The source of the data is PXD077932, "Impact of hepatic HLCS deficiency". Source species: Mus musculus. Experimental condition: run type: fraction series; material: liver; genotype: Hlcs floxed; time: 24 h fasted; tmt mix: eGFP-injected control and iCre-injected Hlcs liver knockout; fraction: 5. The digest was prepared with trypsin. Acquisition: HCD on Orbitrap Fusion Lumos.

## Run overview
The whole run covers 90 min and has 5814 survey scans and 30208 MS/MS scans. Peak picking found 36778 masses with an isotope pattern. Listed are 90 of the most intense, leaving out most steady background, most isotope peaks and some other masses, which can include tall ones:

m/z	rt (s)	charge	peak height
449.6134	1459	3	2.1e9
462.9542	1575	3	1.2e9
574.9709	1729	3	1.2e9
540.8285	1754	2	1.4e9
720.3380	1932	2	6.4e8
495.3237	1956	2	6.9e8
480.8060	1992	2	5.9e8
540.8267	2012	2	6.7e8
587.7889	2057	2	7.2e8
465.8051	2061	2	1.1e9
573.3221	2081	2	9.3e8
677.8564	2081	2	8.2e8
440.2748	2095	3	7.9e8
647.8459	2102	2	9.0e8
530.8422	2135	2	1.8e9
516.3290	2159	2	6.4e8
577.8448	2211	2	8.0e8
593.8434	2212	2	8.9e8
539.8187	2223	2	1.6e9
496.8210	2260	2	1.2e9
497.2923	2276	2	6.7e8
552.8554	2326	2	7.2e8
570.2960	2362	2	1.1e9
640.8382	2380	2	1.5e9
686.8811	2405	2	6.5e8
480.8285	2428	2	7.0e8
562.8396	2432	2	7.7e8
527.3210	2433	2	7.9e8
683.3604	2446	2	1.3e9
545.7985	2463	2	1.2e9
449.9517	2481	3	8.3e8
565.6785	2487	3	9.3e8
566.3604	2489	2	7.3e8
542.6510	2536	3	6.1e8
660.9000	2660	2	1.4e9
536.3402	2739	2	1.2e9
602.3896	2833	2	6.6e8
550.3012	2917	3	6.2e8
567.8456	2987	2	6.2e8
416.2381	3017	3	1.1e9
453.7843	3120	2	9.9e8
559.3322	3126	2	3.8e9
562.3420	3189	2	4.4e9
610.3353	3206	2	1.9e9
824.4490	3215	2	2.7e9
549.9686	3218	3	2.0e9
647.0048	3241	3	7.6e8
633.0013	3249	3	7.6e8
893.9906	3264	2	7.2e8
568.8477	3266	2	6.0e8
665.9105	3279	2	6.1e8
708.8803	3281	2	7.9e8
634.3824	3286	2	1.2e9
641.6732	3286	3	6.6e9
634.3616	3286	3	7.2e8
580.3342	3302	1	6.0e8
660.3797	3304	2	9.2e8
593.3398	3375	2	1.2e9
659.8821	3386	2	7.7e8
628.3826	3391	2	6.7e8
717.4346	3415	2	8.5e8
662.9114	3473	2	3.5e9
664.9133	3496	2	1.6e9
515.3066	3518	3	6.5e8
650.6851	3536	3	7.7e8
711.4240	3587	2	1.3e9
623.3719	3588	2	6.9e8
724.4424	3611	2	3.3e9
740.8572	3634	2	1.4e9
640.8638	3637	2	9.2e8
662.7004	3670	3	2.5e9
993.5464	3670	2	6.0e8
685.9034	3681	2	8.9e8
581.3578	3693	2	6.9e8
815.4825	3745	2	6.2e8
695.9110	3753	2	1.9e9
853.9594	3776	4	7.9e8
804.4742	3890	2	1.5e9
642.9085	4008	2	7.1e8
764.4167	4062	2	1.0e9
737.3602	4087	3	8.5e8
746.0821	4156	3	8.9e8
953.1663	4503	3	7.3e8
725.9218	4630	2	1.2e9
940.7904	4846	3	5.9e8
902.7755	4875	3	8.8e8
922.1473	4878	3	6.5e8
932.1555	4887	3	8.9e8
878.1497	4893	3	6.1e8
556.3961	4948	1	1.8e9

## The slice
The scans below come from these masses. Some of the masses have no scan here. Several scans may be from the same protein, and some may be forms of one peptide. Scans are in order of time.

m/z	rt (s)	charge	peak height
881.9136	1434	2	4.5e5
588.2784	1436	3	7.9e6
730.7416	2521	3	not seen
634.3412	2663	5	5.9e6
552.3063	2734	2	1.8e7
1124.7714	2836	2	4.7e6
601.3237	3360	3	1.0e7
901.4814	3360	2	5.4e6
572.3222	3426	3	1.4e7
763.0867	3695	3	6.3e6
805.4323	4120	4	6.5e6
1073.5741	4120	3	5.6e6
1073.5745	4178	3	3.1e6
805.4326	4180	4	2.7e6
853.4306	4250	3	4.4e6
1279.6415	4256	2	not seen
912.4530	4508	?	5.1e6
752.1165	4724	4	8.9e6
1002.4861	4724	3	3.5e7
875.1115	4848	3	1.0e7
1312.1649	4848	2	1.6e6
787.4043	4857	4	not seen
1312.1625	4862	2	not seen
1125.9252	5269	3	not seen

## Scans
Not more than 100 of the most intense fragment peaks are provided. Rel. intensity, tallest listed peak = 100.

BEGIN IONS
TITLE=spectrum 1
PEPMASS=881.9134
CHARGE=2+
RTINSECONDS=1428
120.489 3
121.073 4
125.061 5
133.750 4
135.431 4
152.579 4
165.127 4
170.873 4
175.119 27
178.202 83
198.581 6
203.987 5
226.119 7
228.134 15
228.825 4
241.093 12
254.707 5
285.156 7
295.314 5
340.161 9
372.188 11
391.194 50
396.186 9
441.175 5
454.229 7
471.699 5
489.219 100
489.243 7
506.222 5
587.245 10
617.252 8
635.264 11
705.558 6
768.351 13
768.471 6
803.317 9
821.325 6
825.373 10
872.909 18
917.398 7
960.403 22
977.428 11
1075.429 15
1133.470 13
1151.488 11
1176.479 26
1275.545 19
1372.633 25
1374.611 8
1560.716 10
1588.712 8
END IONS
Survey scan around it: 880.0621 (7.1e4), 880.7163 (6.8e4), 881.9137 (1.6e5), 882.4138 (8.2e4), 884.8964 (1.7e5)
Ion assignments:
- y1, 175.119
- y3, 391.194
- y4, 506.222
- y5, 635.264
- y8, 977.428
- y8(2+), 489.219
- y14(2+), 768.351
- y15(2+), 825.373
- b2, 228.134
- b3, 285.156
- b4, 372.188
- b13, 1372.633
- b15, 1588.712
- y5-18, 617.252
- y8-17, 960.403
- y9-17, 1075.429
- y10-17, 1176.479
- y11-17, 1275.545
- y12-17, 1374.611
- b5-17, 454.229
- a15, 1560.716
- p-18(2+), 872.909
Putative peptide: LNGSVVTDGEREDSER
Confidence in the match: almost certain
Protein: Tubulin-specific chaperone cofactor E-like protein (Tbcel, Q8C5W3)

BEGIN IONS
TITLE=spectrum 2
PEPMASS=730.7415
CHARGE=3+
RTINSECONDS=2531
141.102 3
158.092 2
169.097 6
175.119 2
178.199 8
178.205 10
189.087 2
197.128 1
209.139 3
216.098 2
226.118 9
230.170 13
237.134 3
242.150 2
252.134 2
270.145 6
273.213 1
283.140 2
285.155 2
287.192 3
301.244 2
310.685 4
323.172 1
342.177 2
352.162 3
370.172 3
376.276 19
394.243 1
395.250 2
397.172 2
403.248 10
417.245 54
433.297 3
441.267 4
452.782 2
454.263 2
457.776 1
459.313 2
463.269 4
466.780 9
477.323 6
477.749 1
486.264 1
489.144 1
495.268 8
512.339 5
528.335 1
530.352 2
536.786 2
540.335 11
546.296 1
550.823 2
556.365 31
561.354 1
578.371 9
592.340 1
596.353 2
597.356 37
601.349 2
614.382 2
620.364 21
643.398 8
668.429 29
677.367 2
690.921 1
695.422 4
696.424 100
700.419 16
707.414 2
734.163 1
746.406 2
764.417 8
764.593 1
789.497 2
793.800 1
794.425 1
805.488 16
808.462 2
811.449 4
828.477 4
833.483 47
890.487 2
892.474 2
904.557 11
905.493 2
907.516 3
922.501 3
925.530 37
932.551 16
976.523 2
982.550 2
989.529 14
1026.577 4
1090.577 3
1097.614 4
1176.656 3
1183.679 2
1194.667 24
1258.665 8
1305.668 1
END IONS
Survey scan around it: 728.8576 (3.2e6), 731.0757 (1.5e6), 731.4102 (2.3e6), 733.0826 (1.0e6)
Ion assignments:
- y1, 376.276
- y3, 620.364
- y3(2+), 310.685
- y5, 764.417
- y6, 892.474
- y7, 989.529
- y7(2+), 495.268
- y8, 1090.577
- y10, 1258.665
- b1, 287.192
- b3, 441.267
- b4, 540.335
- b5, 597.356
- b6, 696.424
- b7, 833.483
- b7(2+), 417.245
- b8, 932.551
- b8(2+), 466.780
- b10(2+), 550.823
- b11(2+), 601.349
- y2-64, 459.313
- y3-64, 556.365
- y4-64, 643.398
- y5-64, 700.419
- y5-18, 746.406
- y6-64, 828.477
- y7-64, 925.530
- y7-64(2+), 463.269
- y7-18(2+), 486.264
- y8-64, 1026.577
- y8-18(2+), 536.786
- y9-64, 1097.614
- y10-64, 1194.667
- b8-18(2+), 457.776
- b11-18, 1183.679
- b11-18(2+), 592.340
- a4, 512.339
- a6, 668.429
- a7, 805.488
- a8, 904.557
- PA-28 internal, 141.102
- PA internal, 169.097
- VP internal, 197.128
- VH-28 internal, 209.139
- PQ internal, 226.118
- VH internal, 237.134
- PAT-18 internal, 252.134
- PAT internal, 270.145
- PQG internal, 283.140
- PQGS internal, 370.172
- intact tag, 230.170
Putative peptide: [+229.1629]-GPGVGVHVPATPQGSPM[+15.9949]K[+229.1629]
Confidence in the match: almost certain
Protein: Tubulin-specific chaperone cofactor E-like protein (Tbcel, Q8C5W3)

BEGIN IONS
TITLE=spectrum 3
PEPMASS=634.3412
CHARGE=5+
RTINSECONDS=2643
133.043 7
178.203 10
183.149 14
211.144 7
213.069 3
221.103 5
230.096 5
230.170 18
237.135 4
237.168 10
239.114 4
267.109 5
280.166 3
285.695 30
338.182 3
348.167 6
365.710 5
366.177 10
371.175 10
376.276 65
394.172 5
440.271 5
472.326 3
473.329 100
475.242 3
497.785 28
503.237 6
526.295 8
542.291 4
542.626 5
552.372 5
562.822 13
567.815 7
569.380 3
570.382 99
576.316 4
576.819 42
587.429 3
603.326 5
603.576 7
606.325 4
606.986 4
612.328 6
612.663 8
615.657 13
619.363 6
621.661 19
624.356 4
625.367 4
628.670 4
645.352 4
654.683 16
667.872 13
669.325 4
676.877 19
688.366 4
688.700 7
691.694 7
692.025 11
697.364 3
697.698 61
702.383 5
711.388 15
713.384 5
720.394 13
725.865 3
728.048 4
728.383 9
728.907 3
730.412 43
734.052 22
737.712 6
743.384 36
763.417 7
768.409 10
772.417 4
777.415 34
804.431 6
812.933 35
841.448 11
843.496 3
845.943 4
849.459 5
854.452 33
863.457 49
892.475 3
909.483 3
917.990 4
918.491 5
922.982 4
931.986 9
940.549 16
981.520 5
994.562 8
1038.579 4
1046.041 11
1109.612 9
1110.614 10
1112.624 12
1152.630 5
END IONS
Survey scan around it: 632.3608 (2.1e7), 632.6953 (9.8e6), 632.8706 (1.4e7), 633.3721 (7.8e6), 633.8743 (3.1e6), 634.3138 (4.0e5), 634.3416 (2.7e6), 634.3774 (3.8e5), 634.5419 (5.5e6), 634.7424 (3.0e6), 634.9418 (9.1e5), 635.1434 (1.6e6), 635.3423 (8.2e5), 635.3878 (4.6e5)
Ion assignments:
- y1, 376.276
- y2, 473.329
- y2(2+), 237.168
- y3, 570.382
- y3(2+), 285.695
- y4, 730.412
- y4(2+), 365.710
- y5, 843.496
- y6, 940.549
- y11(2+), 772.417
- b1, 587.429
- b3(2+), 440.271
- b4, 994.562
- b4(2+), 497.785
- b5(2+), 526.295
- b6, 1152.630
- b6(2+), 576.819
- b8(2+), 676.877
- b9(2+), 720.394
- b10(2+), 777.415
- b11(2+), 812.933
- b12(2+), 863.457
- b13(2+), 931.986
- b13(3+), 621.661
- b14(2+), 981.520
- b14(3+), 654.683
- b15(2+), 1046.041
- b15(3+), 697.698
- b16(3+), 743.384
- y3-18, 552.372
- y4-17, 713.384
- y11-18(2+), 763.417
- b6-18(2+), 567.815
- b7-18(2+), 624.356
- b8-18(2+), 667.872
- b9-18(2+), 711.388
- b10-18(2+), 768.409
- b12-18(2+), 854.452
- b13-18(2+), 922.982
- PL-28 internal, 183.149
- PL internal, 211.144
- TH-18 internal, 221.103
- HV internal, 237.135
- TH internal, 239.114
- EH internal, 267.109
- THV internal, 338.182
- HVE-18 internal, 348.167
- HVE internal, 366.177
- PLC[+57.0215] internal, 371.175
- HVEH internal, 503.237
- immonium C(cam), 133.043
- intact tag, 230.170
Putative peptide: [+229.1629]-K[+229.1629]YEDGTISSNATHVEHPLC[+57.0215]PPK[+229.1629]
Confidence in the match: almost certain
Protein: StAR-related lipid transfer protein 5 (Stard5, Q9EPQ7)

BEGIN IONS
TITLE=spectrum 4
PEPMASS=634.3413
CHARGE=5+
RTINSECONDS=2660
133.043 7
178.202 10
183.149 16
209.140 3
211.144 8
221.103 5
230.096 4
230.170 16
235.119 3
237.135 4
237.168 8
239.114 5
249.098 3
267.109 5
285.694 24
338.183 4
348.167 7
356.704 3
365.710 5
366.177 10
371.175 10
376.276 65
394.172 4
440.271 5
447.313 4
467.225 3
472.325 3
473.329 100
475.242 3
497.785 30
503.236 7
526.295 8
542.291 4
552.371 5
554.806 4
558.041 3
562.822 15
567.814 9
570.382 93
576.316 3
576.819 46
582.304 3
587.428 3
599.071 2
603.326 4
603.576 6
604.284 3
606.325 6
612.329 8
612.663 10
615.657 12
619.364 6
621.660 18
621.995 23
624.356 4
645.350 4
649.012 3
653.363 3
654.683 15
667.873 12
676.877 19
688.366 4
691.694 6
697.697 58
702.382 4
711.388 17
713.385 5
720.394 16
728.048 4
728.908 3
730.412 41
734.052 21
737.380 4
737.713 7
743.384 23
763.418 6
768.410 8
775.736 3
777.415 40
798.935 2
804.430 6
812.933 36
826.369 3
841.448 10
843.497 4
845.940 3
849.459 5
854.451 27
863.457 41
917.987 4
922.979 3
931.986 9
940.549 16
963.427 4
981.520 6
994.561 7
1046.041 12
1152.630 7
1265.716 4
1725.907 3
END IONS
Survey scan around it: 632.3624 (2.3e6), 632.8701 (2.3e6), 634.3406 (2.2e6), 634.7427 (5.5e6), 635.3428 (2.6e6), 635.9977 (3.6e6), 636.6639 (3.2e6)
The same precursor as scan 3 and at about the same time. Recurring here: scan 3's y2, y2(2+), y3, y3(2+), y4, y4(2+), y5 and y6.
Ion assignments:
- y1, 376.276
- y2, 473.329
- y2(2+), 237.168
- y3, 570.382
- y3(2+), 285.694
- y4, 730.412
- y4(2+), 365.710
- y5, 843.497
- y6, 940.549
- y9(2+), 653.363
- b1, 587.428
- b3(2+), 440.271
- b4, 994.561
- b4(2+), 497.785
- b5(2+), 526.295
- b6, 1152.630
- b6(2+), 576.819
- b7, 1265.716
- b8(2+), 676.877
- b9(2+), 720.394
- b10(2+), 777.415
- b11(2+), 812.933
- b12, 1725.907
- b12(2+), 863.457
- b13(2+), 931.986
- b13(3+), 621.660
- b14(2+), 981.520
- b14(3+), 654.683
- b15(2+), 1046.041
- b15(3+), 697.697
- b16(3+), 743.384
- b17(3+), 775.736
- y3-18, 552.371
- y4-17, 713.385
- y11-18(2+), 763.418
- y12-18(2+), 798.935
- b6-18(2+), 567.814
- b7-18(2+), 624.356
- b8-18(2+), 667.873
- b9-18(2+), 711.388
- b10-18(2+), 768.410
- b12-18(2+), 854.451
- b13-18(2+), 922.979
- PL-28 internal, 183.149
- HV-28 internal, 209.140
- PL internal, 211.144
- TH-18 internal, 221.103
- HP internal, 235.119
- HV internal, 237.135
- TH internal, 239.114
- EH-18 internal, 249.098
- EH internal, 267.109
- THV internal, 338.183
- HVE-18 internal, 348.167
- HVE internal, 366.177
- PLC[+57.0215] internal, 371.175
- THVE internal, 467.225
- HVEH internal, 503.236
- immonium C(cam), 133.043
- intact tag, 230.170
- b13(3+) M+1, 621.995
Putative peptide: [+229.1629]-K[+229.1629]YEDGTISSNATHVEHPLC[+57.0215]PPK[+229.1629]
Confidence in the match: almost certain
Protein: StAR-related lipid transfer protein 5 (Stard5, Q9EPQ7)

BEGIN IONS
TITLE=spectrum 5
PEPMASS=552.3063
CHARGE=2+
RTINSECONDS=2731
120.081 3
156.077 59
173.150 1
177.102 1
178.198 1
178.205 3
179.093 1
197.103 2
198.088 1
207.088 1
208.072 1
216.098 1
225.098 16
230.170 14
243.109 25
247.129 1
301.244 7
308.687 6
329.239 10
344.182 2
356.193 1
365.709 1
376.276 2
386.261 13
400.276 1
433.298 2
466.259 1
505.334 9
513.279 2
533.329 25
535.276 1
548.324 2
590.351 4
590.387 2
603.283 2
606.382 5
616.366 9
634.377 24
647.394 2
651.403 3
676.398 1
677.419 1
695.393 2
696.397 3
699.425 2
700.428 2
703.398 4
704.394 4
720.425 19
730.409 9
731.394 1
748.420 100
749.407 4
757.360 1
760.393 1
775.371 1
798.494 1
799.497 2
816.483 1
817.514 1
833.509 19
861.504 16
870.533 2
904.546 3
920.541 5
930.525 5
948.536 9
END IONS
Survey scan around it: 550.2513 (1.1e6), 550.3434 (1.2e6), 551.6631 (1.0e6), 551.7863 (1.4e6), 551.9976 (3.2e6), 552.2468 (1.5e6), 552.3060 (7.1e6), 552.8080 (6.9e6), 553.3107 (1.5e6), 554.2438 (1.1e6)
Ion assignments:
- y1, 156.077
- y2, 243.109
- y3, 356.193
- y7, 775.371
- b1, 329.239
- b2, 386.261
- b3, 533.329
- b4, 634.377
- b5, 748.420
- b6, 861.504
- b7, 948.536
- y2-18, 225.098
- y7-18, 757.360
- b4-18, 616.366
- b5-18, 730.409
- b5-17, 731.394
- b7-18, 930.525
- a1, 301.244
- a3, 505.334
- a4, 606.382
- a5, 720.425
- a6, 833.509
- a7, 920.541
- TN-18 internal, 198.088
- TN internal, 216.098
- immonium F, 120.081
- intact tag, 230.170
Putative peptide: [+229.1629]-VGFTNISH
Confidence in the match: almost certain
Protein: Dimethylglycine dehydrogenase, mitochondrial (Dmgdh, Q9DBT9)

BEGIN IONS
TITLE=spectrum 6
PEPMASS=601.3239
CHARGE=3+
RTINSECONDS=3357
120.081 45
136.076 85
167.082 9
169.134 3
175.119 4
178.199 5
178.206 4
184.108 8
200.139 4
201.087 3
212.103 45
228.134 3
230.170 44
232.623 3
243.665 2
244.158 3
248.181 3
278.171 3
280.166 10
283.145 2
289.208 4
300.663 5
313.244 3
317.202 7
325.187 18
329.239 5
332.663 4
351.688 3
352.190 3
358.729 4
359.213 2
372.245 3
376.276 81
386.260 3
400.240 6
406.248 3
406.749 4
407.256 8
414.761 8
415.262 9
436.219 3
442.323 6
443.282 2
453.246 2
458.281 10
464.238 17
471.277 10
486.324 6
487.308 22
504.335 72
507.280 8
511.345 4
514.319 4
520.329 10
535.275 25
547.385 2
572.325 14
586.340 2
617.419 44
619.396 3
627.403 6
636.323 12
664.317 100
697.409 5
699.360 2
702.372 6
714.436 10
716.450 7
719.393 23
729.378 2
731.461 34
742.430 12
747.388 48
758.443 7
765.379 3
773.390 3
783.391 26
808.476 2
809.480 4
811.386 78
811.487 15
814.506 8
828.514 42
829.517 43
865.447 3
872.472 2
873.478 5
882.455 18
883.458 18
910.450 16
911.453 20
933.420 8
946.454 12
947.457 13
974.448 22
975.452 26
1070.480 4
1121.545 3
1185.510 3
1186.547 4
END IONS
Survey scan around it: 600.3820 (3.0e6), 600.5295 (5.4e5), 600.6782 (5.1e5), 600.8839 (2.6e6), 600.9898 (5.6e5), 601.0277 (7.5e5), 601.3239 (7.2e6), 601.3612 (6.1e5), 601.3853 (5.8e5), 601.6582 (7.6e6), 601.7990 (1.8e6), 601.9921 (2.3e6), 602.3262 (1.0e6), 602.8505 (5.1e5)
Ion assignments:
- y1, 376.276
- y2, 504.335
- y3, 617.419
- y4, 731.461
- y5, 828.514
- y5(2+), 414.761
- b1, 317.202
- b2, 464.238
- b3, 535.275
- b4, 664.317
- b5, 811.386
- b6, 974.448
- y2-18, 486.324
- y2-17, 487.308
- y2-17(2+), 244.158
- y4-17, 714.436
- y5-17, 811.487
- y5-17(2+), 406.248
- b2-64, 400.240
- b3-64, 471.277
- b5-64, 747.388
- b6-64, 910.450
- b8-64, 1121.545
- a1, 289.208
- a3, 507.280
- a4, 636.323
- a5, 783.391
- a6, 946.454
- PN-28 internal, 184.108
- NL-28 internal, 200.139
- AE internal, 201.087
- PN internal, 212.103
- NL internal, 228.134
- PNL internal, 325.187
- PNLQ internal, 453.246
- immonium F, 120.081
- immonium Y, 136.076
- intact tag, 230.170
- y5 M+1, 829.517
- a6 M+1, 947.457
- b6 M+1, 975.452
Putative peptide: [+229.1629]-SM[+15.9949]AEFYPNLQK[+229.1629]
Confidence in the match: almost certain
Protein: StAR-related lipid transfer protein 5 (Stard5, Q9EPQ7)

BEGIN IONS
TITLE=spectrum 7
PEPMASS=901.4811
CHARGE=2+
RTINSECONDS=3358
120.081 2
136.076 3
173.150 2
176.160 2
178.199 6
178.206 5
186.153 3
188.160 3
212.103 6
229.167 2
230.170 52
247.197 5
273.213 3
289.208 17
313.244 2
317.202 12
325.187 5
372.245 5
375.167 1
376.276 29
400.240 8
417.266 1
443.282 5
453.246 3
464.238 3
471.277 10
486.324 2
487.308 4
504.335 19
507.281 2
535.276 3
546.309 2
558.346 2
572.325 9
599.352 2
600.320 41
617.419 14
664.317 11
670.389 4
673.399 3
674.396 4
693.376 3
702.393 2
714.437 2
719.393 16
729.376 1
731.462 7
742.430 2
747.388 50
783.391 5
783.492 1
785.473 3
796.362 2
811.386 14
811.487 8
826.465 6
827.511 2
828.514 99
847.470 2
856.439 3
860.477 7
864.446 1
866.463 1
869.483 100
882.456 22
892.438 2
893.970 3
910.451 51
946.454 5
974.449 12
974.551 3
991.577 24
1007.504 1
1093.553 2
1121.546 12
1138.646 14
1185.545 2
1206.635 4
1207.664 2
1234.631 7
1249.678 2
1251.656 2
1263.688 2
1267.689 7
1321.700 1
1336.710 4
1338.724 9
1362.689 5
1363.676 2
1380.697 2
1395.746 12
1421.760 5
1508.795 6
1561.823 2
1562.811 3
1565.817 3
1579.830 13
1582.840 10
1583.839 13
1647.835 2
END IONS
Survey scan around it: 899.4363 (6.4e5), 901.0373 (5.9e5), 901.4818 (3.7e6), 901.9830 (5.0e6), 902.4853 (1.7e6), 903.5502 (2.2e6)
The same neutral mass as scan 6, in a different charge state and at about the same time. Recurring here: that scan's b4, b5, b6, y1, y2, y3, y4 and y5.
Ion assignments:
- y1, 376.276
- y2, 504.335
- y3, 617.419
- y4, 731.462
- y5, 828.514
- y6, 991.577
- y7, 1138.646
- y8, 1267.689
- y9, 1338.724
- b1, 317.202
- b2, 464.238
- b3, 535.276
- b4, 664.317
- b5, 811.386
- b6, 974.449
- b8, 1185.545
- y2-18, 486.324
- y2-17, 487.308
- y4-17, 714.437
- y5-17, 811.487
- y6-17, 974.551
- y8-18, 1249.678
- y9-17, 1321.700
- y10-64, 1421.760
- b2-64, 400.240
- b3-64, 471.277
- b4-64, 600.320
- b5-64, 747.388
- b6-64, 910.451
- b7-64, 1007.504
- b8-64, 1121.546
- b9-64, 1234.631
- b10-64, 1362.689
- a1, 289.208
- a3, 507.281
- a5, 783.391
- a6, 946.454
- p-64(2+), 869.483
- PNL internal, 325.187
- YPN internal, 375.167
- PNLQ internal, 453.246
- immonium F, 120.081
- immonium Y, 136.076
- intact tag, 230.170
Putative peptide: [+229.1629]-SM[+15.9949]AEFYPNLQK[+229.1629]
Confidence in the match: almost certain
Protein: StAR-related lipid transfer protein 5 (Stard5, Q9EPQ7)

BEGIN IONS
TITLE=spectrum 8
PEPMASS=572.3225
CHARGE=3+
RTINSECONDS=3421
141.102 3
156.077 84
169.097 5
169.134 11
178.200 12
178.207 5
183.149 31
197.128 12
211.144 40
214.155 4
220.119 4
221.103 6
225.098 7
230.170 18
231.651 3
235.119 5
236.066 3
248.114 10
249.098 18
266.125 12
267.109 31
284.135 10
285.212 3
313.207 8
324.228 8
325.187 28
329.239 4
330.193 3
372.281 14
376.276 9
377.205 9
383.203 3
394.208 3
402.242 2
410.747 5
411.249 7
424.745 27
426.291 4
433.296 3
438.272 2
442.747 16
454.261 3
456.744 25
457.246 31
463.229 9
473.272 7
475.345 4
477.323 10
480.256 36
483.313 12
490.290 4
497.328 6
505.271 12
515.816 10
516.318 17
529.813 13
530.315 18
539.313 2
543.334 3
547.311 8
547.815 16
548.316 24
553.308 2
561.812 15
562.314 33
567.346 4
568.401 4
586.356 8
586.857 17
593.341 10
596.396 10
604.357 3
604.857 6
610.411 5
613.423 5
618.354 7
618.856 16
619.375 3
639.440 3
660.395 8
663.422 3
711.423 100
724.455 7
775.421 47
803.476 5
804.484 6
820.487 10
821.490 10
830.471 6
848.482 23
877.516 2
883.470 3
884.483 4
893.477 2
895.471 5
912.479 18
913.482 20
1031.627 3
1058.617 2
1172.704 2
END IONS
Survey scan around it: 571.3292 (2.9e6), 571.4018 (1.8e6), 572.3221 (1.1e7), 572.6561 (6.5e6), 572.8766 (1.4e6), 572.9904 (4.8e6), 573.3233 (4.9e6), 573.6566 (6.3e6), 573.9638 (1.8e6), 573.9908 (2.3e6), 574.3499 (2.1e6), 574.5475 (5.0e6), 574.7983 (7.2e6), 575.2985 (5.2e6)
Ion assignments:
- y1, 156.077
- y2, 284.135
- y3, 383.203
- y4, 480.256
- y5, 593.341
- y7, 803.476
- y7(2+), 402.242
- b1, 377.205
- b2, 490.290
- b3, 547.311
- b4, 660.395
- b5, 775.421
- b6, 912.479
- b6(2+), 456.744
- b7(2+), 505.271
- b8(2+), 561.812
- b9(2+), 618.354
- y2-18, 266.125
- y2-17, 267.109
- y4-17, 463.229
- b2-64, 426.291
- b3-64, 483.313
- b4-64, 596.396
- b5-64, 711.423
- b6-64, 848.482
- b8-64, 1058.617
- a6, 884.483
- PLI internal, 324.228
- PVQ internal, 325.187
- IPVQ internal, 438.272
- intact tag, 230.170
- b6 M+1, 913.482
Putative peptide: [+229.1629]-M[+15.9949]IGLDHPLIPVQH
Confidence in the match: almost certain
Protein: Dimethylglycine dehydrogenase, mitochondrial (Dmgdh, Q9DBT9)

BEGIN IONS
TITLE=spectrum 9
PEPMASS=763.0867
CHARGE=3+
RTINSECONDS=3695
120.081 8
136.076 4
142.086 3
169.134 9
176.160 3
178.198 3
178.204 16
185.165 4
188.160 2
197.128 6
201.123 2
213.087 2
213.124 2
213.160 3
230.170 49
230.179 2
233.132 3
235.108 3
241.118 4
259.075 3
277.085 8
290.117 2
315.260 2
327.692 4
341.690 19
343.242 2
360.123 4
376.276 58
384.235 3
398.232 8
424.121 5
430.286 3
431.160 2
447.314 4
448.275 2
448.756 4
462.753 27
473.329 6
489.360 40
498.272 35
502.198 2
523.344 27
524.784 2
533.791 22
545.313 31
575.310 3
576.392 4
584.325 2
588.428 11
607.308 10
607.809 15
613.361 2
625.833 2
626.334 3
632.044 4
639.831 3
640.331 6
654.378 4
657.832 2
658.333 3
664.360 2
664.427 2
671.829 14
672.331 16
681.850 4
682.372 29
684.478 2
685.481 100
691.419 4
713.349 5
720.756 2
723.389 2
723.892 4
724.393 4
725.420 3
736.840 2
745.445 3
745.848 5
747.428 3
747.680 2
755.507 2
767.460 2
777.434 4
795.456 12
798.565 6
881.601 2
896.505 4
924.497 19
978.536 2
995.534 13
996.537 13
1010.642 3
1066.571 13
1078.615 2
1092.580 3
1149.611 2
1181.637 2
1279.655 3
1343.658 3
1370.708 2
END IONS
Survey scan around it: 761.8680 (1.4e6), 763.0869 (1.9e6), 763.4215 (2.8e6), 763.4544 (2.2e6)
Ion assignments:
- y1, 376.276
- y2, 489.360
- y3, 588.428
- y4, 685.481
- y4(2+), 343.242
- y5, 798.565
- b2, 430.286
- b3, 545.313
- b4, 682.372
- b4(2+), 341.690
- b5, 795.456
- b5(2+), 398.232
- b6, 924.497
- b6(2+), 462.753
- b7, 995.534
- b7(2+), 498.272
- b8, 1066.571
- b8(2+), 533.791
- b9(2+), 607.308
- b10(2+), 671.829
- y6-64, 881.601
- y7-64, 1010.642
- b4-18, 664.360
- b8-18(2+), 524.784
- b9-64, 1149.611
- a1, 315.260
- a4, 654.378
- a5, 767.460
- a6, 896.505
- PV-28 internal, 169.134
- VL-28 internal, 185.165
- PV internal, 197.128
- VL internal, 213.160
- M[+15.9949]E-18 internal, 259.075
- M[+15.9949]E internal, 277.085
- AAM[+15.9949] internal, 290.117
- M[+15.9949]EM[+15.9949] internal, 424.121
- intact tag, 230.170
- b9(2+) M+1, 607.809
- b10(2+) M+1, 672.331
- b7 M+1, 996.537
Putative peptide: [+229.1629]-ISDHLEAAM[+15.9949]EM[+15.9949]IPVLK[+229.1629]
Confidence in the match: almost certain
Protein: Dimethylglycine dehydrogenase, mitochondrial (Dmgdh, Q9DBT9)

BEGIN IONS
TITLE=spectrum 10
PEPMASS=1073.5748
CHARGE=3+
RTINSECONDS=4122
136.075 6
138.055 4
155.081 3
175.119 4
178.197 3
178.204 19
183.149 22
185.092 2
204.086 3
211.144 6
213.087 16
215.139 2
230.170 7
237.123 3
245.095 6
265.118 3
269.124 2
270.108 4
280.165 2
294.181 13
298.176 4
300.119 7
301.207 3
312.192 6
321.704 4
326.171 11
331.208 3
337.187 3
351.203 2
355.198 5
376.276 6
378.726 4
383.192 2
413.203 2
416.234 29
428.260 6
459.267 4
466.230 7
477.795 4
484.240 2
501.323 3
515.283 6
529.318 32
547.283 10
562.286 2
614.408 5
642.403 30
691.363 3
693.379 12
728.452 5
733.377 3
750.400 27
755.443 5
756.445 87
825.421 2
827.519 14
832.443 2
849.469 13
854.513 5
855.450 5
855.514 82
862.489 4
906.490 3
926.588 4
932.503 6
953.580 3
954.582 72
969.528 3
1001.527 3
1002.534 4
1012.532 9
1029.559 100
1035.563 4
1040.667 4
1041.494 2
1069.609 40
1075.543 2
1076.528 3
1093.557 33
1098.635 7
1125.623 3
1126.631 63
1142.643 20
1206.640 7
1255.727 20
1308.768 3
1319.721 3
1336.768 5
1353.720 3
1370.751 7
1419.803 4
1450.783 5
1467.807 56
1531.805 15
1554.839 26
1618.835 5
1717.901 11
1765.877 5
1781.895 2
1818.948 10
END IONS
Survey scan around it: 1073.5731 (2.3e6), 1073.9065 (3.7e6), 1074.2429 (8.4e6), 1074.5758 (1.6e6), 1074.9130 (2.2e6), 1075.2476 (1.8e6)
Ion assignments:
- y1, 175.119
- y3, 331.208
- y4, 459.267
- y6, 693.379
- y7, 750.400
- y8, 849.469
- y10, 1093.557
- y10(2+), 547.283
- y11, 1206.640
- y12, 1319.721
- y14, 1531.805
- y15, 1618.835
- y16, 1781.895
- b1, 301.207
- b2, 416.234
- b3, 529.318
- b4, 642.403
- b5, 756.445
- b6, 855.514
- b7, 954.582
- b8, 1069.609
- b9, 1126.631
- b11, 1336.768
- y7-17, 733.377
- y8-17, 832.443
- y9-64, 932.503
- y10-64, 1029.559
- y10-17, 1076.528
- y10-64(2+), 515.283
- y11-64, 1142.643
- y12-64, 1255.727
- y13-64, 1370.751
- y14-64, 1467.807
- y15-64, 1554.839
- y16-64, 1717.901
- y17-64, 1818.948
- b12-18, 1419.803
- a3, 501.323
- a4, 614.408
- a5, 728.452
- a6, 827.519
- a7, 926.588
- a9, 1098.635
- a11, 1308.768
- GP internal, 155.081
- PI-28 internal, 183.149
- SP internal, 185.092
- PI internal, 211.144
- PD internal, 213.087
- IT internal, 215.139
- TY-28 internal, 237.123
- PM[+15.9949] internal, 245.095
- TY internal, 265.118
- N[+0.9840]GP internal, 270.108
- PIT-18 internal, 294.181
- SPD internal, 300.119
- PIT internal, 312.192
- PDI internal, 326.171
- N[+0.9840]GPI internal, 383.192
- SPDI internal, 413.203
- PITYS internal, 562.286
- immonium Y, 136.075
- intact tag, 230.170
Putative peptide: [+229.1629]-ADIINVVN[+0.9840]GPITYSPDILPM[+15.9949]VGPHQGVR
Confidence in the match: highly likely
Other candidates: [+229.1629]-ADIINVVN[+0.9840]GPITYSPDILP[+15.9949]MVGPHQGVR - less likely
Protein: Dimethylglycine dehydrogenase, mitochondrial (Dmgdh, Q9DBT9)

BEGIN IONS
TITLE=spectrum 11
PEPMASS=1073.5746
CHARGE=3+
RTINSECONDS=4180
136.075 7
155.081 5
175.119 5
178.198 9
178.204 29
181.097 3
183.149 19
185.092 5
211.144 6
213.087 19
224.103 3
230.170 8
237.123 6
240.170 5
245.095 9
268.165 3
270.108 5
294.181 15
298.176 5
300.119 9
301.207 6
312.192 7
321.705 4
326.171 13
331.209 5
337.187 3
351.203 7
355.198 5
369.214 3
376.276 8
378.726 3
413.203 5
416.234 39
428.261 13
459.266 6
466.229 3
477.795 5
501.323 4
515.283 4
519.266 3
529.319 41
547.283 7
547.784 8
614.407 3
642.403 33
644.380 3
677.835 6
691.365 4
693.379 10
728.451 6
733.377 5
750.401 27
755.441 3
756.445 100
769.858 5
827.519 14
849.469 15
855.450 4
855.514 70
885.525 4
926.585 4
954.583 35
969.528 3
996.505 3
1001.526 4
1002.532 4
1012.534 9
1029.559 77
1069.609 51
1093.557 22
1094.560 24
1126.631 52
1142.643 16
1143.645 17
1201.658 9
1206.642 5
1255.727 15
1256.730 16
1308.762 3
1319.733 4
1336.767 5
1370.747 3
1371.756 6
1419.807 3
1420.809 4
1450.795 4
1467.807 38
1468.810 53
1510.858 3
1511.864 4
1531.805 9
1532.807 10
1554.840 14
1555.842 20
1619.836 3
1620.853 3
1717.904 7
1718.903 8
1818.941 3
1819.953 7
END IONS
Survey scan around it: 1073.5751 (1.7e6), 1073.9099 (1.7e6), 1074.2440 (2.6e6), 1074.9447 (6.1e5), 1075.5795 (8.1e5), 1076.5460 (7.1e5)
Same precursor as scan 10. Shared peaks include that scan's y6, y7, y8, y10, y10(2+), y11, y12 and y14.
Ion assignments:
- y1, 175.119
- y3, 331.209
- y4, 459.266
- y6, 693.379
- y7, 750.401
- y8, 849.469
- y9, 996.505
- y10, 1093.557
- y10(2+), 547.283
- y11, 1206.642
- y12, 1319.733
- y14, 1531.805
- b1, 301.207
- b2, 416.234
- b3, 529.319
- b4, 642.403
- b5, 756.445
- b6, 855.514
- b7, 954.583
- b8, 1069.609
- b9, 1126.631
- b11, 1336.767
- y7-17, 733.377
- y10-64, 1029.559
- y10-64(2+), 515.283
- y11-64, 1142.643
- y12-64, 1255.727
- y13-64, 1370.747
- y14-64, 1467.807
- y15-64, 1554.840
- y16-64, 1717.904
- y17-64, 1818.941
- b12-18, 1419.807
- a3, 501.323
- a4, 614.407
- a5, 728.451
- a6, 827.519
- a7, 926.585
- GP internal, 155.081
- PI-28 internal, 183.149
- SP internal, 185.092
- PI internal, 211.144
- PD internal, 213.087
- PM[+15.9949] internal, 245.095
- GPI internal, 268.165
- N[+0.9840]GP internal, 270.108
- PIT-18 internal, 294.181
- SPD internal, 300.119
- PIT internal, 312.192
- PDI internal, 326.171
- GPIT internal, 369.214
- SPDI internal, 413.203
- PHQGV internal, 519.266
- immonium Y, 136.075
- intact tag, 230.170
- y10(2+) M+1, 547.784
- y10 M+1, 1094.560
- y11-64 M+1, 1143.645
- y12-64 M+1, 1256.730
- y13-64 M+1, 1371.756
- b12-18 M+1, 1420.809
- y14-64 M+1, 1468.810
- y14 M+1, 1532.807
- y15-64 M+1, 1555.842
- y16-64 M+1, 1718.903
- y17-64 M+1, 1819.953
Putative peptide: [+229.1629]-ADIINVVN[+0.9840]GPITYSPDILPM[+15.9949]VGPHQGVR
Confidence in the match: almost certain
Protein: Dimethylglycine dehydrogenase, mitochondrial (Dmgdh, Q9DBT9)

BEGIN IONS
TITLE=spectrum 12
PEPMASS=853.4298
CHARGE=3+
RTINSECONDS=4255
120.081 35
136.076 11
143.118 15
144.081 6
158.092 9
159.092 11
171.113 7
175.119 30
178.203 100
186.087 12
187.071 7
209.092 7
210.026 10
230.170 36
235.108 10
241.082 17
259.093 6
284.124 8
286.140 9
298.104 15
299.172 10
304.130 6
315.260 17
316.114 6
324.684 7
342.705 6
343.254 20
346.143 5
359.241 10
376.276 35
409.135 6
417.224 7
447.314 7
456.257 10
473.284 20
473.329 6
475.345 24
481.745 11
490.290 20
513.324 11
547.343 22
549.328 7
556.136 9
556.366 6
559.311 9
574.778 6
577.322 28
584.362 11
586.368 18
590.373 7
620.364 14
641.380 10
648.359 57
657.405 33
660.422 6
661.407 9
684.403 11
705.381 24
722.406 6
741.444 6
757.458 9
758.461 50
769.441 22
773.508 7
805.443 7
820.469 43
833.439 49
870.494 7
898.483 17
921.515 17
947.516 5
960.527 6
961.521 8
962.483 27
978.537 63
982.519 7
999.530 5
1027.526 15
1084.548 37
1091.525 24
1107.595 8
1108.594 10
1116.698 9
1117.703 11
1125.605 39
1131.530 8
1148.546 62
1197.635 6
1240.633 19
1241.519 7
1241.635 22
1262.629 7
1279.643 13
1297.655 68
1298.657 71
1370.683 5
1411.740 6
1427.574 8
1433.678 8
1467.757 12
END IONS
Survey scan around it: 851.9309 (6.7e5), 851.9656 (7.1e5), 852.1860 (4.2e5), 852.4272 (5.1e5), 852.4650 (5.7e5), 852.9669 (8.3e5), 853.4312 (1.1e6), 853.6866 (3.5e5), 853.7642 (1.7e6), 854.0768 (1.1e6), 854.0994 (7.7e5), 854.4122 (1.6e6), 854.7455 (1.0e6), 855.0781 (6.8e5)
Ion assignments:
- y1, 175.119
- y3, 359.241
- y4, 473.284
- y5, 586.368
- y6, 657.405
- y7, 820.469
- y8, 921.515
- y9, 978.537
- y10, 1125.605
- y11, 1240.633
- y12, 1297.655
- y14, 1467.757
- b1, 343.254
- b2, 490.290
- b3, 577.322
- b4, 648.359
- b5, 705.381
- b6, 833.439
- b7, 962.483
- b8, 1091.525
- b9, 1148.546
- b12, 1433.678
- y1-17, 158.092
- y4-17, 456.257
- y9-18, 960.527
- y10-18, 1107.595
- y12-18, 1279.643
- b3-64, 513.324
- b3-18, 559.311
- b4-64, 584.362
- b5-64, 641.380
- b6-64, 769.441
- b7-64, 898.483
- b8-64, 1027.526
- b9-64, 1084.548
- b9-17, 1131.530
- b10-64, 1197.635
- a1, 315.260
- a3, 549.328
- a4, 620.364
- a6, 805.443
- GI-28 internal, 143.118
- GI internal, 171.113
- GQ internal, 186.087
- EG internal, 187.071
- YA internal, 235.108
- EE-18 internal, 241.082
- EE internal, 259.093
- IGD internal, 286.140
- EEG-18 internal, 298.104
- ALN internal, 299.172
- EEG internal, 316.114
- immonium F, 120.081
- immonium Y, 136.076
- intact tag, 230.170
- y10-18 M+1, 1108.594
- y11 M+1, 1241.635
- y12 M+1, 1298.657
Putative peptide: [+229.1629]-IM[+15.9949]SAGQEEGIGDFGTYALNALR
Confidence in the match: almost certain
Protein: Dimethylglycine dehydrogenase, mitochondrial (Dmgdh, Q9DBT9)

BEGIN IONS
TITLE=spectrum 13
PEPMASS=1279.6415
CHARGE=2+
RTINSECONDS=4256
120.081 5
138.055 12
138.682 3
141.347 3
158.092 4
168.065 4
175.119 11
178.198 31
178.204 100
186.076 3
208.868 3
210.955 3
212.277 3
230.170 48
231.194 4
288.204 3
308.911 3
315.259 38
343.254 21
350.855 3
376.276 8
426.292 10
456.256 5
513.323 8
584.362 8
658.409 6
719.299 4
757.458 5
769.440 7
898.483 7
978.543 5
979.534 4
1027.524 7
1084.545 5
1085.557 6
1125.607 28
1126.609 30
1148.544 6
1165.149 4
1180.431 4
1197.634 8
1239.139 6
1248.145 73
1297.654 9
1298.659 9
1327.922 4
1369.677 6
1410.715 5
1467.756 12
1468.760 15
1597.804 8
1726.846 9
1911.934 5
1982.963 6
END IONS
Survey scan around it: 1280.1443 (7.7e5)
The same neutral mass as scan 12, at another charge and at about the same time. Recurring here: that scan's b1, b9, y1, y9, y10, y12 and y14.
Ion assignments:
- y1, 175.119
- y2, 288.204
- y9, 978.543
- y10, 1125.607
- y12, 1297.654
- y14, 1467.756
- b1, 343.254
- b9, 1148.544
- y1-17, 158.092
- y4-17, 456.256
- b2-64, 426.292
- b3-64, 513.323
- b4-64, 584.362
- b6-64, 769.440
- b7-64, 898.483
- b8-64, 1027.524
- b9-64, 1084.545
- b10-64, 1197.634
- b12-64, 1369.677
- a1, 315.259
- immonium F, 120.081
- intact tag, 230.170
- b9-64 M+1, 1085.557
- y10 M+1, 1126.609
- y12 M+1, 1298.659
- y14 M+1, 1468.760
Putative peptide: [+229.1629]-IM[+15.9949]SAGQEEGIGDFGTYALNALR
Confidence in the match: highly likely
Protein: Dimethylglycine dehydrogenase, mitochondrial (Dmgdh, Q9DBT9)

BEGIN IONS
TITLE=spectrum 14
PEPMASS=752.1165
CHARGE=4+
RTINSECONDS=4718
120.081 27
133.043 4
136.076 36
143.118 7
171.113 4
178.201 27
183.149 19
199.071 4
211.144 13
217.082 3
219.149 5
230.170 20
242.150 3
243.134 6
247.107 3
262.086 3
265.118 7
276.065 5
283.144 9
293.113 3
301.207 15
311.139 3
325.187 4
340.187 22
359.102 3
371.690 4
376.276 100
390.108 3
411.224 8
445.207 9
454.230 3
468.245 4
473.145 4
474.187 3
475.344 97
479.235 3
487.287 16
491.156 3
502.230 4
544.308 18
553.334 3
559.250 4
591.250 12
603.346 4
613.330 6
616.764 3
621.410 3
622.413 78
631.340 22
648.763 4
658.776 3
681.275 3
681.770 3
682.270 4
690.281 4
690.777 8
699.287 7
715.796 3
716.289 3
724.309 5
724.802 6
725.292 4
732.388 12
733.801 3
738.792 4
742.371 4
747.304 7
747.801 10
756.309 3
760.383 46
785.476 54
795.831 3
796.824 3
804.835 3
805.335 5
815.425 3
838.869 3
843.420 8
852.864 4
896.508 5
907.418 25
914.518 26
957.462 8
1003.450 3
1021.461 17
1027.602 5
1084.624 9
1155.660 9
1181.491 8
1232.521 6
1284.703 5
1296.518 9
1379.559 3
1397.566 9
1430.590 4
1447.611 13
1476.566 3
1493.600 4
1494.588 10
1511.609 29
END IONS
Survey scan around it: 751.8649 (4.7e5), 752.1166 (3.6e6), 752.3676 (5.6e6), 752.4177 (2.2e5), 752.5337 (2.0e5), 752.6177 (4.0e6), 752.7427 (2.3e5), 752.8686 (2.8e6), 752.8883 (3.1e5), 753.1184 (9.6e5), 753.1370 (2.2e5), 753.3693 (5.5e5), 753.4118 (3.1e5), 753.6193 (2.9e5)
Ion assignments:
- y1, 376.276
- y2, 475.344
- y3, 622.413
- y4, 785.476
- y5, 914.518
- y6, 1027.602
- y7, 1084.624
- y8, 1155.660
- y9, 1284.703
- b1, 301.207
- b2, 487.287
- b3, 544.308
- b4, 631.340
- b5, 760.383
- b6, 907.418
- b7, 1021.461
- b8, 1181.491
- b9, 1296.518
- b10, 1397.566
- b11, 1511.609
- y5-18, 896.508
- b4-18, 613.330
- b5-18, 742.371
- b6-64, 843.420
- b7-64, 957.462
- b7-18, 1003.450
- b9-64, 1232.521
- b10-18, 1379.559
- b11-64, 1447.611
- b11-18, 1493.600
- b11-17, 1494.588
- a4, 603.346
- a5, 732.388
- GL-28 internal, 143.118
- GL internal, 171.113
- PL-28 internal, 183.149
- SE-18 internal, 199.071
- PL internal, 211.144
- SE internal, 217.082
- AGL internal, 242.150
- LE internal, 243.134
- M[+15.9949]N internal, 262.086
- EY-28 internal, 265.118
- C[+57.0215]D internal, 276.065
- YF-28 internal, 283.144
- EY internal, 293.113
- YF internal, 311.139
- NPL internal, 325.187
- PLE internal, 340.187
- NC[+57.0215]D internal, 390.108
- PLEA internal, 411.224
- NPLE internal, 454.230
- PLEAG internal, 468.245
- NC[+57.0215]DT internal, 491.156
- immonium F, 120.081
- immonium C(cam), 133.043
- immonium Y, 136.076
- intact tag, 230.170
Putative peptide: [+229.1629]-AWGSEM[+15.9949]NC[+57.0215]DTNPLEAGLEYFVK[+229.1629]
Confidence in the match: almost certain
Protein: Dimethylglycine dehydrogenase, mitochondrial (Dmgdh, Q9DBT9)

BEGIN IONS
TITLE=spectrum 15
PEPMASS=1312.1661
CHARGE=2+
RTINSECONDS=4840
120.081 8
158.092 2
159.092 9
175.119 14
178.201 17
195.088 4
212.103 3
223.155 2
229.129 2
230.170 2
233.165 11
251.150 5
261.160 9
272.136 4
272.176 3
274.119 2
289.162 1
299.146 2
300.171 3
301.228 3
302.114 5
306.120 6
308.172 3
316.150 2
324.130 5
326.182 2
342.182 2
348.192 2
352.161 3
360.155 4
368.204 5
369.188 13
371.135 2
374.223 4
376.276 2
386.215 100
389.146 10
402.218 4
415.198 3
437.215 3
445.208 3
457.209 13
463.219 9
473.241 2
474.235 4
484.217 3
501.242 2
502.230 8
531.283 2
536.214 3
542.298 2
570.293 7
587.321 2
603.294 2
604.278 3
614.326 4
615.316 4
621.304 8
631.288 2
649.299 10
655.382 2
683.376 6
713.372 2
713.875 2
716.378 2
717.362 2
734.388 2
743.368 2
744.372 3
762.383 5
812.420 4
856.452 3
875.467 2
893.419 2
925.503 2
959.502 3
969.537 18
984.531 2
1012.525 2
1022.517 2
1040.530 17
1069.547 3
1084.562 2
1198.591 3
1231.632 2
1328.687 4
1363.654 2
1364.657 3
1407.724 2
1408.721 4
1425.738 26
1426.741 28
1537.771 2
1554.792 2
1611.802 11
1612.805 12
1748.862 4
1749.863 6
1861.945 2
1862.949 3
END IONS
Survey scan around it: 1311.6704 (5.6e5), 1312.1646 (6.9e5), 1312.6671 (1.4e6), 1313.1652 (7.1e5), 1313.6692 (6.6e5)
Ion assignments:
- y1, 175.119
- y2, 289.162
- y3, 386.215
- y4, 501.242
- y5, 614.326
- y6, 743.368
- y7, 856.452
- y8, 969.537
- y9, 1084.562
- y10, 1231.632
- y11, 1328.687
- y12, 1425.738
- y12(2+), 713.372
- y13, 1554.792
- y14, 1611.802
- y15, 1748.862
- y16, 1861.945
- b2, 261.160
- b3, 348.192
- b4, 463.219
- b5, 649.299
- b6, 762.383
- b7, 875.467
- b8, 1012.525
- b9, 1069.547
- b10, 1198.591
- y1-17, 158.092
- y2-17, 272.136
- y3-18, 368.204
- y3-17, 369.188
- y4-17, 484.217
- y12-18, 1407.724
- y12-17, 1408.721
- b4-18, 445.208
- b5-18, 631.288
- b6-18, 744.372
- b15-18, 1749.863
- b16-18, 1862.949
- a2, 233.165
- a5, 621.304
- a6, 734.388
- a8, 984.531
- HG internal, 195.088
- PN internal, 212.103
- LH-28 internal, 223.155
- LH internal, 251.150
- WI-28 internal, 272.176
- DW-28 internal, 274.119
- WI internal, 300.171
- DW internal, 302.114
- HGE-18 internal, 306.120
- LHG internal, 308.172
- LSD internal, 316.150
- HGE internal, 324.130
- PPF internal, 342.182
- PFD internal, 360.155
- SDW-18 internal, 371.135
- SDW internal, 389.146
- DWI internal, 415.198
- LHGE internal, 437.215
- PPFD internal, 457.209
- PFDL internal, 473.241
- LSDW internal, 502.230
- PPFDL internal, 570.293
- PPFDLI internal, 683.376
- immonium F, 120.081
- immonium W, 159.092
- y12(2+) M+1, 713.875
- y12 M+1, 1426.741
- y14 M+1, 1612.805
Putative peptide: FLSDWILHGEPPFDLIELDPNR
Confidence in the match: almost certain
Protein: Dimethylglycine dehydrogenase, mitochondrial (Dmgdh, Q9DBT9)

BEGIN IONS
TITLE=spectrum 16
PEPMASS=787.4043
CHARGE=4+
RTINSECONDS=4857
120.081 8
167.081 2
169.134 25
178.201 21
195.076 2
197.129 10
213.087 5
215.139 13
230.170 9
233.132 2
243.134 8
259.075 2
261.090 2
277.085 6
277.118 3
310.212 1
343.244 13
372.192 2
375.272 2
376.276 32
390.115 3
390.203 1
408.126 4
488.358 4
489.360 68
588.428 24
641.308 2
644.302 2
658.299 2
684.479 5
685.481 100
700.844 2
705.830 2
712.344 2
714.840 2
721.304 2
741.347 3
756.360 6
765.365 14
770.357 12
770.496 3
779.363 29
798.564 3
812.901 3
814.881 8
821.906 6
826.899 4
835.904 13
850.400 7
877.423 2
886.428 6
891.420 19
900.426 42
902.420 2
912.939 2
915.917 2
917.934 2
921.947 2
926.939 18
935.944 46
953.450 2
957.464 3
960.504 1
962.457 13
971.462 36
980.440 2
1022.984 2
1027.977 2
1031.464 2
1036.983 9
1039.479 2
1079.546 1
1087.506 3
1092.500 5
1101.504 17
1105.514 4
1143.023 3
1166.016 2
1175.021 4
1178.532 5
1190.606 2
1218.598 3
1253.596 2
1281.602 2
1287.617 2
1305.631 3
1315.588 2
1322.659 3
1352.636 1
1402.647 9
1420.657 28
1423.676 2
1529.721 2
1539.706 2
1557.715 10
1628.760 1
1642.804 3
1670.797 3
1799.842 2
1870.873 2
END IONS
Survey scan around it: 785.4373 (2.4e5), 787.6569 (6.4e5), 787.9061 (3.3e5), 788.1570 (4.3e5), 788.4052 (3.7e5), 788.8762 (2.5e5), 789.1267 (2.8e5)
Relative to scan 9, this peptide measures about 859.35 Da heavier. Shared peaks include that scan's y1, y2, y3, y4, y4(2+) and y5. Moved by the same mass, divided by the ion's charge: that scan's b9(2+) to 1036.983 (b18(2+) here), b10(2+) to 1101.504 (b19(2+) here).
Ion assignments:
- y1, 376.276
- y2, 489.360
- y3, 588.428
- y4, 685.481
- y4(2+), 343.244
- y5, 798.564
- b2, 243.134
- b3, 390.203
- b6, 721.304
- b9, 1105.514
- b10, 1218.598
- b11, 1305.631
- b12, 1420.657
- b13, 1557.715
- b13(2+), 779.363
- b14, 1670.797
- b14(2+), 835.904
- b15, 1799.842
- b15(2+), 900.426
- b16, 1870.873
- b16(2+), 935.944
- b17(2+), 971.462
- b18(2+), 1036.983
- b19(2+), 1101.504
- b20(2+), 1175.021
- b3-18, 372.192
- b9-18, 1087.506
- b11-18, 1287.617
- b12-18, 1402.647
- b13-18, 1539.706
- b13-18(2+), 770.357
- b14-18(2+), 826.899
- b15-18(2+), 891.420
- b16-18(2+), 926.939
- b17-18(2+), 962.457
- b18-18(2+), 1027.977
- b19-18(2+), 1092.500
- b20-18(2+), 1166.016
- a2, 215.139
- a10, 1190.606
- a13, 1529.721
- a14, 1642.804
- PV-28 internal, 169.134
- PV internal, 197.129
- EM[+15.9949]-18 internal, 259.075
- ME internal, 261.090
- EM[+15.9949] internal, 277.085
- FE internal, 277.118
- IPV internal, 310.212
- MEM[+15.9949]-18 internal, 390.115
- MEM[+15.9949] internal, 408.126
- immonium F, 120.081
- intact tag, 230.170
Putative peptide: ELFESDLDRISDHLEAAMEM[+15.9949]IPVLK[+229.1629]
Confidence in the match: almost certain
Protein: Dimethylglycine dehydrogenase, mitochondrial (Dmgdh, Q9DBT9)

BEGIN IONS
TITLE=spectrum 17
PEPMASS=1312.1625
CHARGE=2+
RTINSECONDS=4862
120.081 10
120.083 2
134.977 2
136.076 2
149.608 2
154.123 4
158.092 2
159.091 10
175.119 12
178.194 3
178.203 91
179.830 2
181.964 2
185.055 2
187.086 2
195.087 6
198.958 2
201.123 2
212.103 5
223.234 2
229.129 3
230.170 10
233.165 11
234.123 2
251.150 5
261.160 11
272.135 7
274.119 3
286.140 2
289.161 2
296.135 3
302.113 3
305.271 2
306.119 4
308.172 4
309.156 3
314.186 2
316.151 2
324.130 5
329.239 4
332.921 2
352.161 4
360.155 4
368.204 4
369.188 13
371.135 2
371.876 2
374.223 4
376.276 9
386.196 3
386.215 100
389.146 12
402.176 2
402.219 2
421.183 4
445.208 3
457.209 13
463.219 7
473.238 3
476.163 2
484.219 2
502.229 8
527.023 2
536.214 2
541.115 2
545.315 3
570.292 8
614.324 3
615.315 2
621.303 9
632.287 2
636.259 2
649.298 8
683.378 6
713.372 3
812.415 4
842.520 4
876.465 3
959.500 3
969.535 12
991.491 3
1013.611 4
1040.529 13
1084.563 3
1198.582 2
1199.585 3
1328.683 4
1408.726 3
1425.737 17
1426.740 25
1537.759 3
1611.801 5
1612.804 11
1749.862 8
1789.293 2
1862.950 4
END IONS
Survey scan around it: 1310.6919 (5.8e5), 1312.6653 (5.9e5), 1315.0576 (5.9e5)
Same precursor as scan 15 and at about the same time. Recurring here: scan 15's y3, y5, y8, y9, y11, y12, y12(2+) and y14.
Ion assignments:
- y1, 175.119
- y2, 289.161
- y3, 386.215
- y5, 614.324
- y8, 969.535
- y9, 1084.563
- y11, 1328.683
- y12, 1425.737
- y12(2+), 713.372
- y14, 1611.801
- b2, 261.160
- b4, 463.219
- b5, 649.298
- b10, 1198.582
- y1-17, 158.092
- y2-17, 272.135
- y3-18, 368.204
- y3-17, 369.188
- y4-17, 484.219
- y13-17, 1537.759
- b4-18, 445.208
- b15-18, 1749.862
- b16-18, 1862.950
- a2, 233.165
- a5, 621.303
- HG internal, 195.087
- LS internal, 201.123
- PN internal, 212.103
- LH internal, 251.150
- DW-28 internal, 274.119
- DW internal, 302.113
- HGE-18 internal, 306.119
- LHG internal, 308.172
- LSD internal, 316.151
- HGE internal, 324.130
- PFD internal, 360.155
- SDW-18 internal, 371.135
- SDW internal, 389.146
- HGEP internal, 421.183
- PPFD internal, 457.209
- PFDL internal, 473.238
- LSDW internal, 502.229
- PPFDL internal, 570.292
- PPFDLI internal, 683.378
- immonium F, 120.081
- immonium W, 159.091
- b10 M+1, 1199.585
- y12 M+1, 1426.740
Putative peptide: FLSDWILHGEPPFDLIELDPNR
Confidence in the match: almost certain
Protein: Dimethylglycine dehydrogenase, mitochondrial (Dmgdh, Q9DBT9)

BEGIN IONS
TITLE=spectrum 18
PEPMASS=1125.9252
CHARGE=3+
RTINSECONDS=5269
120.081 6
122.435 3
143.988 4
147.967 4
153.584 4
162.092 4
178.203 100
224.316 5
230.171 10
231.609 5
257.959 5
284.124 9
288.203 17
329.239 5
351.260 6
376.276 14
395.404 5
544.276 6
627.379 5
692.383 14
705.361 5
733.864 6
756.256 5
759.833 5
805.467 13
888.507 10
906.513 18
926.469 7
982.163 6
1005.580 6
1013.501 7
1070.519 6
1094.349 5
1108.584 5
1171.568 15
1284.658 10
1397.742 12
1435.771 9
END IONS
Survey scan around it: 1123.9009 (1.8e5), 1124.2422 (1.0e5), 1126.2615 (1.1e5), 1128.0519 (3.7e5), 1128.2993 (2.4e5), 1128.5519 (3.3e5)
Ion assignments:
- y2, 288.203
- y8, 926.469
- y9, 1013.501
- y10, 1070.519
- y11, 1171.568
- y12, 1284.658
- y13, 1397.742
- b1, 329.239
- b4, 692.383
- b5, 805.467
- b6, 906.513
- b7, 1005.580
- b11, 1435.771
- b6-18, 888.507
- PGE internal, 284.124
- PGEFL internal, 544.276
- immonium F, 120.081
- intact tag, 230.171
Putative peptide: [+229.1629]-VYAELTVSQQSPGEFLLITGSGSELHDLR
Confidence in the match: highly likely
Protein: Dimethylglycine dehydrogenase, mitochondrial (Dmgdh, Q9DBT9)

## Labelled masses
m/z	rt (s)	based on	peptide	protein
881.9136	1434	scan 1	LNGSVVTDGEREDSER	Tbcel
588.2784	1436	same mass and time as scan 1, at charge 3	LNGSVVTDGEREDSER	Tbcel
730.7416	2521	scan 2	[+229.1629]-GPGVGVHVPATPQGSPM[+15.9949]K[+229.1629]	Tbcel
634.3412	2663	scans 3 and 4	[+229.1629]-K[+229.1629]YEDGTISSNATHVEHPLC[+57.0215]PPK[+229.1629]	Stard5
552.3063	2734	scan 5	[+229.1629]-VGFTNISH	Dmgdh
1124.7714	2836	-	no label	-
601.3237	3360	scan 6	[+229.1629]-SM[+15.9949]AEFYPNLQK[+229.1629]	Stard5
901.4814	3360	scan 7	[+229.1629]-SM[+15.9949]AEFYPNLQK[+229.1629]	Stard5
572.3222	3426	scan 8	[+229.1629]-M[+15.9949]IGLDHPLIPVQH	Dmgdh
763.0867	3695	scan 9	[+229.1629]-ISDHLEAAM[+15.9949]EM[+15.9949]IPVLK[+229.1629]	Dmgdh
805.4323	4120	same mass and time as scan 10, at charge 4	[+229.1629]-ADIINVVN[+0.9840]GPITYSPDILPM[+15.9949]VGPHQGVR (site uncertain)	Dmgdh
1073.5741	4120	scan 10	[+229.1629]-ADIINVVN[+0.9840]GPITYSPDILPM[+15.9949]VGPHQGVR (site uncertain)	Dmgdh
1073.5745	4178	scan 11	[+229.1629]-ADIINVVN[+0.9840]GPITYSPDILPM[+15.9949]VGPHQGVR	Dmgdh
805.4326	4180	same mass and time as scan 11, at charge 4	[+229.1629]-ADIINVVN[+0.9840]GPITYSPDILPM[+15.9949]VGPHQGVR	Dmgdh
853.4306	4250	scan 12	[+229.1629]-IM[+15.9949]SAGQEEGIGDFGTYALNALR	Dmgdh
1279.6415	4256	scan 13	[+229.1629]-IM[+15.9949]SAGQEEGIGDFGTYALNALR	Dmgdh
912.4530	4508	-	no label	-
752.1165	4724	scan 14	[+229.1629]-AWGSEM[+15.9949]NC[+57.0215]DTNPLEAGLEYFVK[+229.1629]	Dmgdh
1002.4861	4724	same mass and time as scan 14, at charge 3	[+229.1629]-AWGSEM[+15.9949]NC[+57.0215]DTNPLEAGLEYFVK[+229.1629]	Dmgdh
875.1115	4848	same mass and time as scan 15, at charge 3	FLSDWILHGEPPFDLIELDPNR	Dmgdh
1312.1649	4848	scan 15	FLSDWILHGEPPFDLIELDPNR	Dmgdh
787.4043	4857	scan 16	ELFESDLDRISDHLEAAMEM[+15.9949]IPVLK[+229.1629]	Dmgdh
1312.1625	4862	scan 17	FLSDWILHGEPPFDLIELDPNR	Dmgdh
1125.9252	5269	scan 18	[+229.1629]-VYAELTVSQQSPGEFLLITGSGSELHDLR	Dmgdh

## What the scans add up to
- Scans 1 and 2: 2 peptides of Tubulin-specific chaperone cofactor E-like protein (Tbcel, Q8C5W3). These scans cover residues 27-44 and 287-302 of its 424 residues.
- Scans 3, 4, 6 and 7: 2 peptides of StAR-related lipid transfer protein 5 (Stard5, Q9EPQ7). These scans cover residues 124-145 and 196-206 of its 213 residues.
- Scans 5, 8, 9, 10, 11, 12, 13, 14, 15, 16, 17 and 18: 9 peptides of Dimethylglycine dehydrogenase, mitochondrial (Dmgdh, Q9DBT9). These scans cover residues 251-263, 329-353, 355-382, 403-424, 555-562, 570-598, 691-712 and 719-740 of its 869 residues.